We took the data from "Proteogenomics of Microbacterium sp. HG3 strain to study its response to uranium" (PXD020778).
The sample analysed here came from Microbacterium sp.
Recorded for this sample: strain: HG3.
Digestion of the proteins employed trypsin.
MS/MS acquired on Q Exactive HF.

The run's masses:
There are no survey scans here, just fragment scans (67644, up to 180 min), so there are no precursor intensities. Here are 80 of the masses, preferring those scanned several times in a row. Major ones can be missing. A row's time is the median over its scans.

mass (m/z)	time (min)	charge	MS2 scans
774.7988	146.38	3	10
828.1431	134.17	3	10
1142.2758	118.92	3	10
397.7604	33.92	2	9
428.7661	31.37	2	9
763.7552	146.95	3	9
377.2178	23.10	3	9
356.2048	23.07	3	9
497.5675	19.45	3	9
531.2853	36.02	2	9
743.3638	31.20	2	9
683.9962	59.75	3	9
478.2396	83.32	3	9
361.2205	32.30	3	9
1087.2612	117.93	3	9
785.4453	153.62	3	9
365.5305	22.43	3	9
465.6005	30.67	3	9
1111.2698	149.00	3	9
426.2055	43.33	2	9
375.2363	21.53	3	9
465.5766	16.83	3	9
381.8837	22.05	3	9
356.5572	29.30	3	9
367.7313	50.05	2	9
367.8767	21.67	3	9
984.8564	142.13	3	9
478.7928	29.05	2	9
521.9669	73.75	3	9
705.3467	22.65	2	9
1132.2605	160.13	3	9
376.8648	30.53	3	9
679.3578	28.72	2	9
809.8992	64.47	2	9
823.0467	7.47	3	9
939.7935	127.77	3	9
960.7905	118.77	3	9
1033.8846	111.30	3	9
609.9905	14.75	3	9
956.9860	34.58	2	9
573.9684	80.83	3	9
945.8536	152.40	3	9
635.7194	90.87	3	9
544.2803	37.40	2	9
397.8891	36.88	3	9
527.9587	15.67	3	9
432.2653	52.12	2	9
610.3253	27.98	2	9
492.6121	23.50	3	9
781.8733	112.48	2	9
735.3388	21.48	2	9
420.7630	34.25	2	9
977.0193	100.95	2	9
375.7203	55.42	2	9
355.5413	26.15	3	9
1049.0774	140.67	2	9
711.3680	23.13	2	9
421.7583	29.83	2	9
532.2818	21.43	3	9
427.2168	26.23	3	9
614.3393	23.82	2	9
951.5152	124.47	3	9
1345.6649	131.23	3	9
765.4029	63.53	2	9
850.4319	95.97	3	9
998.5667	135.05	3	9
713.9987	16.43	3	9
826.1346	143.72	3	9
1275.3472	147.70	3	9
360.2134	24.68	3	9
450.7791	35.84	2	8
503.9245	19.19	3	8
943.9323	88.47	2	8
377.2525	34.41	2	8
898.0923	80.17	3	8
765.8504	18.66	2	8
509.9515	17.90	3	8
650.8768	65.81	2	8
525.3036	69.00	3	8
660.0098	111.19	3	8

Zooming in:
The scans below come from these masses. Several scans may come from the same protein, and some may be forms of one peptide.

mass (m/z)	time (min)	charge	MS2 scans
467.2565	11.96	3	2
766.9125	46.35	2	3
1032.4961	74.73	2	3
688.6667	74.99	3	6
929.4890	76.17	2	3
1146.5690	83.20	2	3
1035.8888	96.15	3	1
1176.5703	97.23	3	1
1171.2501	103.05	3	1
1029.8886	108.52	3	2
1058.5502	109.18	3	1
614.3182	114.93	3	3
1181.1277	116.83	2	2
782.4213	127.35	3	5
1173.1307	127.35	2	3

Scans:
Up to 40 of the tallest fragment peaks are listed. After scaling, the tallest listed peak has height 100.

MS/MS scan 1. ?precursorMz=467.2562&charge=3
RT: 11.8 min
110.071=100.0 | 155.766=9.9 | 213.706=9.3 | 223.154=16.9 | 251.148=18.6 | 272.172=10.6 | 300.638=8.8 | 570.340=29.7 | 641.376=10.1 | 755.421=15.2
Peptide: HLLGSHNAGAGIPR [highly likely]
Peak identities: imm(H) = 110.071 | y6 = 570.340 | b2 = 251.148 | a2 = 223.154 | y8 = 755.421 | y2 = 272.172 | y7 = 641.376

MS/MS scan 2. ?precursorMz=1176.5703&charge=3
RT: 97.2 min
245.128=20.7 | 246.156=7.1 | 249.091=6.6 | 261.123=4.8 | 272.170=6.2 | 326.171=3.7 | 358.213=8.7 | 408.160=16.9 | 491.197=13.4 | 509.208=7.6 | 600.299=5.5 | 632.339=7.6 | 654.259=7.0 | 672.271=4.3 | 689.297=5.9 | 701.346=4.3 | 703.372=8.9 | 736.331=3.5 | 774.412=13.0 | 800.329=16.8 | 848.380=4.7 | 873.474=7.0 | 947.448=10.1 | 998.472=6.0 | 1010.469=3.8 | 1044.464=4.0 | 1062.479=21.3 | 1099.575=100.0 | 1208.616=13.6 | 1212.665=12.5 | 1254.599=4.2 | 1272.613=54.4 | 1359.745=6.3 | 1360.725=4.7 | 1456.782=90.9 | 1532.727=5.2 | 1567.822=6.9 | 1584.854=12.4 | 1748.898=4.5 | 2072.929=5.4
Peptide: KGEADVTM[Oxidation]VDPLPYM[Oxidation]TYQPFLPEVAAGSIEAR [almost certain]
Source protein: FAD-dependent oxidoreductase (PWF71_11420, A0AAJ5VEQ5, Microbacterium maritypicum)
Peak identities: y11 = 1099.575 | y14 = 1456.782 | b12 = 1272.613 | b10 = 1062.479 | internal-PF = 245.128 | internal-PYM[Oxidation] = 408.160 | internal-PYM[Oxidation]TYQ = 800.329 | b12-CH4SO = 1208.616 | y8 = 774.412 | y12 = 1212.665 | y15 = 1584.854 | b9 = 947.448 | y7 = 703.372 | internal-PFL = 358.213 | internal-PYM[Oxidation]T = 509.208 | y6 = 632.339 | y2 = 246.156 | y9 = 873.474 | y15-NH3 = 1567.822 | internal-TM[Oxidation] = 249.091 | b10-CH4SO = 998.472 | b6 = 600.299 | b14 = 1532.727 | internal-PY = 261.123 | b8 = 848.380 | internal-PYM[Oxidation]TY = 672.271 | b7 = 701.346 | b12-H2O = 1254.599 | b10-H2O = 1044.464 | internal-DPL = 326.171

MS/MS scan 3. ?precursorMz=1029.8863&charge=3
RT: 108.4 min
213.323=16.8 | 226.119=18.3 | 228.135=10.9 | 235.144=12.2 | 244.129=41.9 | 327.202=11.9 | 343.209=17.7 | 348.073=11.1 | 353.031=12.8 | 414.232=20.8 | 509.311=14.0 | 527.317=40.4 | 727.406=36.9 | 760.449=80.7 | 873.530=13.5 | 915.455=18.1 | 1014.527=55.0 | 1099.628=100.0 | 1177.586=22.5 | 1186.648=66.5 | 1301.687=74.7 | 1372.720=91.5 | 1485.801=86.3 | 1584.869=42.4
Peptide: VADKIEAGMVYVNLVLADSPELPFGGVKR [almost certain]
Source protein: Succinate-semialdehyde dehydrogenase (MLI01_04300, A0A4Y4B152, Microbacterium maritypicum)
Peak identities: y10 = 1099.628 | y13 = 1372.720 | y14 = 1485.801 | y7 = 760.449 | y12 = 1301.687 | y11 = 1186.648 | b10 = 1014.527 | y15 = 1584.869 | internal-DK = 244.129 | b5 = 527.317 | b7 = 727.406 | b11 = 1177.586 | b4 = 414.232 | b9 = 915.455 | b5-H2O = 509.311 | y8 = 873.530 | internal-VNL = 327.202 | internal-NL = 228.135

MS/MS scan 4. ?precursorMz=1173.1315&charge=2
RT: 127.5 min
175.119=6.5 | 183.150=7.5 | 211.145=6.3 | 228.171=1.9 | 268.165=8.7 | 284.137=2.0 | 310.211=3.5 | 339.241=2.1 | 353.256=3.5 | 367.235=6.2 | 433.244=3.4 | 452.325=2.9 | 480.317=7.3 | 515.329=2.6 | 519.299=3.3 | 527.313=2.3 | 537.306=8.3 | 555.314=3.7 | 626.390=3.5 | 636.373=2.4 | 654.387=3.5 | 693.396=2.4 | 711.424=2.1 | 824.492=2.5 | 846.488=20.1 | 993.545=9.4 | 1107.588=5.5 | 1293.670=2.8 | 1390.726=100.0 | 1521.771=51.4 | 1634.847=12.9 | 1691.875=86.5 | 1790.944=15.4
Peptide: SSLGPLVGIMPWNFPAYQIVR [almost certain]
Source protein: Succinate-semialdehyde dehydrogenase (MLI01_04300, A0A4Y4B152, Microbacterium maritypicum)
Peak identities: y11 = 1390.726 | y14 = 1691.875 | y12 = 1521.771 | y7 = 846.488 | y15 = 1790.944 | y13 = 1634.847 | y8 = 993.545 | internal-LGP = 268.165 | b6-H2O = 537.306 | internal-PL-CO = 183.150 | internal-PLVGI = 480.317 | y1 = 175.119 | internal-PL = 211.145 | internal-GPLV = 367.235 | y9 = 1107.588 | b6 = 555.314 | a7 = 626.390 | b7 = 654.387 | internal-PLV = 310.211 | y10 = 1293.670 | y4 = 515.329 | b9 = 824.492 | b8-H2O = 693.396 | b7-H2O = 636.373

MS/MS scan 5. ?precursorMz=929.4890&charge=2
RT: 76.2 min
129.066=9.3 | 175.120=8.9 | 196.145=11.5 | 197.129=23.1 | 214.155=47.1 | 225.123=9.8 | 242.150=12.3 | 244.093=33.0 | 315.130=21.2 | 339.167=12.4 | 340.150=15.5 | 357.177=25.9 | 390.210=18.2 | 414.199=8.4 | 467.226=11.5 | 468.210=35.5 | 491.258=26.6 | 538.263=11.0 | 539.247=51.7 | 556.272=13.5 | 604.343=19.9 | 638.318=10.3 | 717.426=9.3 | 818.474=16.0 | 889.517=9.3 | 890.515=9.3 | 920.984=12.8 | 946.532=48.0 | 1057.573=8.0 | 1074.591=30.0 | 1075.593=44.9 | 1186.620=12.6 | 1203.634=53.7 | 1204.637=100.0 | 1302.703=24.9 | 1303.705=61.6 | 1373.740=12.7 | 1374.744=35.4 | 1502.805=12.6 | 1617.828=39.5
Peptide: QIDQAVEQGATLLTGGTR [almost certain]
Source protein: Succinate-semialdehyde dehydrogenase (MLI01_04300, A0A4Y4B152, Microbacterium maritypicum)
Peak identities: y12 = 1203.634 | b5-NH3 = 539.247 | y10 = 946.532 | a2 = 214.155 | b4-NH3 = 468.210 | internal-DQ = 244.093 | y11 = 1074.591 | y5 = 491.258 | b3 = 357.177 | y13 = 1302.703 | internal-DQA = 315.130 | y6 = 604.343 | y4 = 390.210 | y8 = 818.474 | b3-NH3 = 340.150 | b5 = 556.272 | y14 = 1373.740 | b3-H2O = 339.167 | b2 = 242.150 | b4-H2O = 467.226 | b5-H2O = 538.263 | b6-NH3 = 638.318 | b2-NH3 = 225.123 | y9 13C = 890.515 | y9 = 889.517 | y7 = 717.426 | internal-GA = 129.066 | y1 = 175.120 | internal-DQAV = 414.199 | y11-NH3 = 1057.573

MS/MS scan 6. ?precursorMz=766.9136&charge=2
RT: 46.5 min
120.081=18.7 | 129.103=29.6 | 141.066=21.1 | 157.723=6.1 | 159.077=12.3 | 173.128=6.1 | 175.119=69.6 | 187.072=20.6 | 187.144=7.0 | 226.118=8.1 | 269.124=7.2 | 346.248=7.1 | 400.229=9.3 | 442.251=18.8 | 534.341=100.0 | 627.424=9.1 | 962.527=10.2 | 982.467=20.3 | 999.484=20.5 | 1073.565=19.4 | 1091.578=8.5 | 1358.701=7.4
Peptide: ERREELADIFVR [highly likely]
Source protein: Succinate-semialdehyde dehydrogenase (MLI01_04300, A0A4Y4B152, Microbacterium maritypicum)
Peak identities: y4 = 534.341 | y1 = 175.119 | internal-AD = 187.072 | b8 = 999.484 | b8-NH3 = 982.467 | y9-H2O = 1073.565 | b3 = 442.251 | imm(F) = 120.081 | internal-AD-CO = 159.077 | y8 = 962.527 | y9 = 1091.578 | b11 = 1358.701 | b2-NH3 = 269.124

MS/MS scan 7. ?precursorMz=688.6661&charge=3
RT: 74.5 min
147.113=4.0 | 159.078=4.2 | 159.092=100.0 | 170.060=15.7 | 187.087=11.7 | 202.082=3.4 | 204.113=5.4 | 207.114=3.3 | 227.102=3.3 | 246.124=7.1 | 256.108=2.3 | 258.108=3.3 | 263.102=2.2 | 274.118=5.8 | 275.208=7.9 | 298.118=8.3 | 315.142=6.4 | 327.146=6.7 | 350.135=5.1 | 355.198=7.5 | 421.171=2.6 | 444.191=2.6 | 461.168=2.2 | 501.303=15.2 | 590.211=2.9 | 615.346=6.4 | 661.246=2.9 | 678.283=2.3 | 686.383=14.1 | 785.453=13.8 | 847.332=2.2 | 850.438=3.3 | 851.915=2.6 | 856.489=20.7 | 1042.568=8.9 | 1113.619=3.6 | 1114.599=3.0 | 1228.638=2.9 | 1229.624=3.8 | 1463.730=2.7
Peptide: ASWQESFDAWAVANPEKK [almost certain]
Peak identities: imm(W) = 159.092 | y8 = 856.489 | y4 = 501.303 | y6 = 686.383 | y7 = 785.453 | y9 = 1042.568 | y2 = 275.208 | internal-PEK = 355.198 | internal-SW-CO = 246.124 | b3-H2O = 327.146 | y5 = 615.346 | internal-SW = 274.118 | internal-SFD = 350.135 | b2 = 159.078 | y1 = 147.113 | internal-PE = 227.102 | internal-QE = 258.108 | y11 = 1228.638 | y15-NH3++ = 851.915 | internal-SFDA = 421.171 | internal-WQE = 444.191 | internal-SW-H2O = 256.108 | internal-FD = 263.102

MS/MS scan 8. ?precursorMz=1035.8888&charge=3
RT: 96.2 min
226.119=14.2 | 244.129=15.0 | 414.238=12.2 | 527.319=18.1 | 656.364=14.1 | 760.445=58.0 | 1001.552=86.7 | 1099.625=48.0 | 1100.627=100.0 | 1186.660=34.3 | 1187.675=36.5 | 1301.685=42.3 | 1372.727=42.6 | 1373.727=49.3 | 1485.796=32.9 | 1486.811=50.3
Peptide: VADKIEAGM[Oxidation]VYVNLVLADSPELPFGGVKR selected as M+2 [more likely than not]; alternatively VADKIEAGM[Oxidation]VYVN[Deamidated]LVLADSPELPFGGVKR selected as M+1 [less likely]
Deamidation and a 13C precursor both add about 1 Da.
Source protein: Succinate-semialdehyde dehydrogenase (MLI01_04300, A0A4Y4B152, Microbacterium maritypicum)
Peak identities, taking the likeliest candidate: y10 13C = 1100.627 | y7 = 760.445 | y14 13C = 1486.811 | y13 13C = 1373.727 | y10 = 1099.625 | y13 = 1372.727 | y12 = 1301.685 | y11 = 1186.660 | y14 = 1485.796 | b5 = 527.319 | internal-DK = 244.129 | b6 = 656.364 | b4 = 414.238

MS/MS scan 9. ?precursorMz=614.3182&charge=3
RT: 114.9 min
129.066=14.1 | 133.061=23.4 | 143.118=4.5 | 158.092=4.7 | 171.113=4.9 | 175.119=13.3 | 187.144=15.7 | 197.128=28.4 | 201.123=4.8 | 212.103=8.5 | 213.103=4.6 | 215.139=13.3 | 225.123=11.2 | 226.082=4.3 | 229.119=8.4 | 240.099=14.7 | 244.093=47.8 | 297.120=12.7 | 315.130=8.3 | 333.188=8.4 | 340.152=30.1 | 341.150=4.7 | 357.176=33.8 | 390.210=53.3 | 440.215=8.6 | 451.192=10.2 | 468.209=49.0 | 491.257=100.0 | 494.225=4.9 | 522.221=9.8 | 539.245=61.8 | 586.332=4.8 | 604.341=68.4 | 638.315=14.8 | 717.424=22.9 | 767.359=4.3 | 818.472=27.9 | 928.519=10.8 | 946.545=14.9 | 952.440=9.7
Compared with scan 5, the neutral mass is about 17.03 Da lighter. The peaks in common include that scan's y1, y4, y5, y6, y7 and y8. Shifted by that mass: scan 5's b2 to 225.123, b3 to 340.152, b5 to 539.245.
Peptide: [Gln->pyro-Glu]-QIDQAVEQGATLLTGGTR [almost certain]
Source protein: Succinate-semialdehyde dehydrogenase (MLI01_04300, A0A4Y4B152, Microbacterium maritypicum)
Peak identities: y5 = 491.257 | y6 = 604.341 | b5 = 539.245 | y4 = 390.210 | b4 = 468.209 | internal-DQ = 244.093 | internal-IDQ = 357.176 | b3 = 340.152 | a2 = 197.128 | y8 = 818.472 | y7 = 717.424 | internal-TL-CO = 187.144 | b6 = 638.315 | internal-GA = 129.066 | y1 = 175.119 | internal-TL = 215.139 | b2 = 225.123 | y10-H2O = 928.519 | b5-NH3 = 522.221 | b9 = 952.440 | a4 = 440.215 | y3 = 333.188 | internal-ID = 229.119 | internal-DQA = 315.130 | internal-AV = 171.113 | y6-H2O = 586.332 | internal-ID-CO = 201.123 | y1-NH3 = 158.092 | internal-AV-CO = 143.118 | b7 = 767.359

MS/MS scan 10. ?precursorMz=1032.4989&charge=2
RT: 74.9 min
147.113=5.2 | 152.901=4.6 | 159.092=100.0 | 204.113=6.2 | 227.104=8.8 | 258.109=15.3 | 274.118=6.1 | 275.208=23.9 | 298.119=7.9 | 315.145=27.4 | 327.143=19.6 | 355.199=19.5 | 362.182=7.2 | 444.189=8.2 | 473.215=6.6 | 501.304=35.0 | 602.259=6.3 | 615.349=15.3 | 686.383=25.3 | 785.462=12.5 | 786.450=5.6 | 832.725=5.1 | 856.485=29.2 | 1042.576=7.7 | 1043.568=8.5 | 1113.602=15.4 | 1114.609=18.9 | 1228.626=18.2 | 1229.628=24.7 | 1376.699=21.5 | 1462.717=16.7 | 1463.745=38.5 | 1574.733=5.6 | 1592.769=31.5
Same neutral mass as scan 7, at another charge and at about the same time. Recurring here: that scan's y2, y4, y5, y6, y7, y8, y9 and y11.
Peptide: ASWQESFDAWAVANPEKK [almost certain]
Peak identities: imm(W) = 159.092 | y4 = 501.304 | y8 = 856.485 | internal-WQ = 315.145 | y6 = 686.383 | y11 13C = 1229.628 | y2 = 275.208 | b3-H2O = 327.143 | internal-PEK = 355.199 | y10 13C = 1114.609 | y11 = 1228.626 | y13 = 1462.717 | y10 = 1113.602 | internal-QE = 258.109 | y5 = 615.349 | y7 = 785.462 | internal-PE = 227.104 | internal-WQE = 444.189 | y9 = 1042.576 | b4 = 473.215 | b5 = 602.259 | internal-SW = 274.118 | y14-NH3 = 1574.733 | y1 = 147.113

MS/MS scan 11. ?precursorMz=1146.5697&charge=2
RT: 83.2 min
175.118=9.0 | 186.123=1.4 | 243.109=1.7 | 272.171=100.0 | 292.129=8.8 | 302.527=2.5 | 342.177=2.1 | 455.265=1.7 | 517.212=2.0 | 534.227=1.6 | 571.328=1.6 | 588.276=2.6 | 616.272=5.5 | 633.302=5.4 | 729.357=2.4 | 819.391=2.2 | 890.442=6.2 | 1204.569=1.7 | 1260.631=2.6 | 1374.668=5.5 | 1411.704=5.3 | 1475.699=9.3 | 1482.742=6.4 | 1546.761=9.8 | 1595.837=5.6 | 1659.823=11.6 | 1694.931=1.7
Peptide: GAYQNVLATNEQIATM[Oxidation]IADPR [almost certain]
Source protein: Succinate-semialdehyde dehydrogenase (MLI01_04300, A0A4Y4B152, Microbacterium maritypicum)
Peak identities: y2 = 272.171 | y15 = 1659.823 | y14 = 1546.761 | y13 = 1475.699 | y1 = 175.118 | b3 = 292.129 | y8 = 890.442 | y15-CH4SO = 1595.837 | y12 = 1374.668 | b6-NH3 = 616.272 | b6 = 633.302 | y11 = 1260.631 | b7-NH3 = 729.357 | y7 = 819.391 | internal-QNV = 342.177 | b5-NH3 = 517.212 | internal-QN = 243.109 | b5 = 534.227 | y5 = 571.328

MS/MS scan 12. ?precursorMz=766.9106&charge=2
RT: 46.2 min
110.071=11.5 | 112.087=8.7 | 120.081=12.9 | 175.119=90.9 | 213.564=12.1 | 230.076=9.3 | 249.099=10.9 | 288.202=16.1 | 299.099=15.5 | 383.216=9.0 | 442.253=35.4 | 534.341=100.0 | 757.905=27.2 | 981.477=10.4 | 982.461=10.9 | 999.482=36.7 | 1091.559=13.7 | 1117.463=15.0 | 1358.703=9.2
The same precursor as scan 6 and at about the same time. Recurring here: that scan's b3, b8, b11, y1, y4 and y9.
Peptide: ERREELADIFVR [highly likely]
Source protein: Succinate-semialdehyde dehydrogenase (MLI01_04300, A0A4Y4B152, Microbacterium maritypicum)
Peak identities: y4 = 534.341 | y1 = 175.119 | b8 = 999.482 | b3 = 442.253 | precursor-H2O++ = 757.905 | y9 = 1091.559 | imm(F) = 120.081 | b8-NH3 = 982.461 | b8-H2O = 981.477 | b11 = 1358.703 | imm(R-NH3) = 112.087

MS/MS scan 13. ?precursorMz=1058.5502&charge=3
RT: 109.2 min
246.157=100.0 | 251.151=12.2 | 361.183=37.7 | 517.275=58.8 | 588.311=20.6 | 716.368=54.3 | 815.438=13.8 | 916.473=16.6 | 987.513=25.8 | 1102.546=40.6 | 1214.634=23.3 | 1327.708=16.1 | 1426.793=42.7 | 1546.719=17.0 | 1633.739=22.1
Peptide: KVALELGGSDPFIVLSTDDLDATVQAGVDAR selected as M+1 [highly likely]
Source protein: Succinate-semialdehyde dehydrogenase (MLI01_04300, A0A4Y4B152, Microbacterium maritypicum)
Peak identities: y2 = 246.157 | y5 = 517.275 | y7 = 716.368 | b14 = 1426.793 | y11 = 1102.546 | y3 = 361.183 | y10 = 987.513 | b12 = 1214.634 | y16 = 1633.739 | y6 = 588.311 | y15 = 1546.719 | y9 = 916.473 | b13 = 1327.708 | y8 = 815.438

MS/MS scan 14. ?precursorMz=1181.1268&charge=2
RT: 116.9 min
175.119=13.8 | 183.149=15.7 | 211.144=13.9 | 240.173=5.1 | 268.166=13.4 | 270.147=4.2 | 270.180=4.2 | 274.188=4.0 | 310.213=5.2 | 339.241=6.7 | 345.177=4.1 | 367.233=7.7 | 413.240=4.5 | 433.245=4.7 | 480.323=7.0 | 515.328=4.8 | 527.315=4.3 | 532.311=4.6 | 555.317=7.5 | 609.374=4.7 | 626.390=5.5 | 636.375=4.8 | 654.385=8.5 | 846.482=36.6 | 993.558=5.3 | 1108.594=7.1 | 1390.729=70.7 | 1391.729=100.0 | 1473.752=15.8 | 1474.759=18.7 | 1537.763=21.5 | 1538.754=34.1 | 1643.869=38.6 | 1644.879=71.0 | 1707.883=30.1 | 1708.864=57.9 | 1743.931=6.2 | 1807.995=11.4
Relative to scan 4, the neutral mass is about 15.99 Da heavier. The peaks in common include that scan's b6, b7, y1, y4, y7, y8 and y11. Shifted by that mass: that scan's y12 to 1537.763, y14 to 1707.883.
Peptide: SSLGPLVGIM[Oxidation]PWNFPAYQIVR [almost certain]
Source protein: Succinate-semialdehyde dehydrogenase (MLI01_04300, A0A4Y4B152, Microbacterium maritypicum)
Peak identities: y11 13C = 1391.729 | y14-CH4SO 13C = 1644.879 | y11 = 1390.729 | y14-CH4SO = 1643.869 | y7 = 846.482 | y12 13C = 1538.754 | y14 = 1707.883 | y12 = 1537.763 | y1 = 175.119 | internal-LGP = 268.166 | b7 = 654.385 | internal-GPLV = 367.233 | b6 = 555.317 | internal-PLVGI = 480.323 | a7 = 626.390 | y8 = 993.558 | internal-PLV = 310.213 | b7-H2O = 636.375 | y4 = 515.328 | internal-LVG = 270.180 | b3-H2O = 270.147 | b4 = 345.177 | y2 = 274.188

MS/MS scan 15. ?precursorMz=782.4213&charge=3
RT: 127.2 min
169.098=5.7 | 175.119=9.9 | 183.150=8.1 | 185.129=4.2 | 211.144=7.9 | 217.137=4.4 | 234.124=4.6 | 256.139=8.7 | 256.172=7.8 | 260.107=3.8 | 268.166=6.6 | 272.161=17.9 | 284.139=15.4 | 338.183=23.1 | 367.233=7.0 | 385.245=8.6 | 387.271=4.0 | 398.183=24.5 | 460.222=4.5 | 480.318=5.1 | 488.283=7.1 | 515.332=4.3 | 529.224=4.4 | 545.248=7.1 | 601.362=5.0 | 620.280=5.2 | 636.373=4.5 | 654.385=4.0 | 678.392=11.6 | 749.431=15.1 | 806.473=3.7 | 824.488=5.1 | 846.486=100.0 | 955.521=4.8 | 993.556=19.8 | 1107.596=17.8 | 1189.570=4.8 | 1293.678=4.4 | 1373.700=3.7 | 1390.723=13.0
Same neutral mass as scan 4, at another charge and at about the same time. Recurring here: that scan's b9, y1, y4, y7, y8, y9, y10 and y11.
Peptide: SSLGPLVGIMPWNFPAYQIVR [almost certain]
Source protein: Succinate-semialdehyde dehydrogenase (MLI01_04300, A0A4Y4B152, Microbacterium maritypicum)
Peak identities: y7 = 846.486 | internal-PWN = 398.183 | y8 = 993.556 | y9 = 1107.596 | internal-PW = 284.139 | y6 = 749.431 | y11 = 1390.723 | y5 = 678.392 | y1 = 175.119 | internal-PL-CO = 183.150 | internal-PL = 211.144 | internal-PWNF = 545.248 | internal-GPLV = 367.233 | internal-LGP = 268.166 | internal-PA = 169.098 | b9 = 824.488 | internal-PLVGI = 480.318 | b10 = 955.521 | b7-H2O = 636.373 | internal-PAYQ = 460.222 | internal-MPWN = 529.224 | y10 = 1293.678 | y4 = 515.332 | y3 = 387.271 | b7 = 654.385 | b9-H2O = 806.473 | y11-NH3 = 1373.700

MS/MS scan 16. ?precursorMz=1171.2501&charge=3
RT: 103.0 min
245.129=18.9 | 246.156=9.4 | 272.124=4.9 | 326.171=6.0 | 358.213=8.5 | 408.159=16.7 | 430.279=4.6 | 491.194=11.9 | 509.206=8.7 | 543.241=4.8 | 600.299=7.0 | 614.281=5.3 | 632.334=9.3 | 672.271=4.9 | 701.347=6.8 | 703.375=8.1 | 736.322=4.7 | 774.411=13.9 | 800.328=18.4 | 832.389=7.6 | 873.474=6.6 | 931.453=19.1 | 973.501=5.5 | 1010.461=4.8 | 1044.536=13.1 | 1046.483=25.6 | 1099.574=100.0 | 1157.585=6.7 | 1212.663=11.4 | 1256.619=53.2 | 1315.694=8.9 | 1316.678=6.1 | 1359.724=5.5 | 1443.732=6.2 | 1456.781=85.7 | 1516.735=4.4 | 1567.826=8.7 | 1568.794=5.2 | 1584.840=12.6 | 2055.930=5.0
Against scan 2, this peptide measures about 15.96 Da lighter. Recurring here: that scan's y6, y7, y8, y9, y11, y12, y14 and y15. Shifted by that mass: that scan's b14 to 1516.735.
Peptide: KGEADVTMVDPLPYM[Oxidation]TYQPFLPEVAAGSIEAR [highly likely]
Source protein: FAD-dependent oxidoreductase (PWF71_11420, A0AAJ5VEQ5, Microbacterium maritypicum)
Peak identities: y11 = 1099.574 | y14 = 1456.781 | b12 = 1256.619 | b10 = 1046.483 | b9 = 931.453 | internal-PF = 245.129 | internal-PYM[Oxidation]TYQ = 800.328 | internal-PYM[Oxidation] = 408.159 | y8 = 774.411 | y15 = 1584.840 | y12 = 1212.663 | y2 = 246.156 | y6 = 632.334 | internal-PYM[Oxidation]T = 509.206 | internal-PFL = 358.213 | y7 = 703.375 | b8 = 832.389 | b6 = 600.299 | b7 = 701.347 | y9 = 873.474 | internal-DPL = 326.171 | y13 = 1359.724 | b18 = 2055.930 | internal-PYM[Oxidation]TY = 672.271 | b14 = 1516.735
Probable co-eluting peptide: AAEAEAAAGEDFGGQSFTSEAAGAGTLADDEALAALR (3+, m/z 1171.21): b3 = 272.124 | y4 = 430.279 | b6 = 543.241 | b7 = 614.281 | y9 = 973.501 | y10 = 1044.536 | y13 = 1315.694

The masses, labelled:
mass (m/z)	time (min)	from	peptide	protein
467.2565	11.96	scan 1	HLLGSHNAGAGIPR	-
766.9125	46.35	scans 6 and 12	ERREELADIFVR	Succinate-semialdehyde dehydrogenase (A0A4Y4B152)
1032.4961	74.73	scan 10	ASWQESFDAWAVANPEKK	-
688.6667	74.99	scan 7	ASWQESFDAWAVANPEKK	-
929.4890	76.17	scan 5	QIDQAVEQGATLLTGGTR	Succinate-semialdehyde dehydrogenase (A0A4Y4B152)
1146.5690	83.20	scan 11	GAYQNVLATNEQIATM[Oxidation]IADPR	Succinate-semialdehyde dehydrogenase (A0A4Y4B152)
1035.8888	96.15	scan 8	VADKIEAGM[Oxidation]VYVNLVLADSPELPFGGVKR selected as M+2 (uncertain)	Succinate-semialdehyde dehydrogenase (A0A4Y4B152)
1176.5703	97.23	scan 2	KGEADVTM[Oxidation]VDPLPYM[Oxidation]TYQPFLPEVAAGSIEAR	FAD-dependent oxidoreductase (A0AAJ5VEQ5)
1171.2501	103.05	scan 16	KGEADVTMVDPLPYM[Oxidation]TYQPFLPEVAAGSIEAR	FAD-dependent oxidoreductase (A0AAJ5VEQ5)
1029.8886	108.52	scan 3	VADKIEAGMVYVNLVLADSPELPFGGVKR	Succinate-semialdehyde dehydrogenase (A0A4Y4B152)
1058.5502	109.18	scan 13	KVALELGGSDPFIVLSTDDLDATVQAGVDAR selected as M+1	Succinate-semialdehyde dehydrogenase (A0A4Y4B152)
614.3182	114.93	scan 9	[Gln->pyro-Glu]-QIDQAVEQGATLLTGGTR	Succinate-semialdehyde dehydrogenase (A0A4Y4B152)
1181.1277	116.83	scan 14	SSLGPLVGIM[Oxidation]PWNFPAYQIVR	Succinate-semialdehyde dehydrogenase (A0A4Y4B152)
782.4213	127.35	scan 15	SSLGPLVGIMPWNFPAYQIVR	Succinate-semialdehyde dehydrogenase (A0A4Y4B152)
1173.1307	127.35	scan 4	SSLGPLVGIMPWNFPAYQIVR	Succinate-semialdehyde dehydrogenase (A0A4Y4B152)

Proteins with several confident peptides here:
- Scans 3, 4, 5, 6, 8, 9, 11, 12, 13, 14 and 15: 6 peptides of Succinate-semialdehyde dehydrogenase (MLI01_04300, A0A4Y4B152, Microbacterium maritypicum). These scans cover residues 62-73, 122-142, 181-201, 227-257, 319-336 and 402-430 of its 454 residues.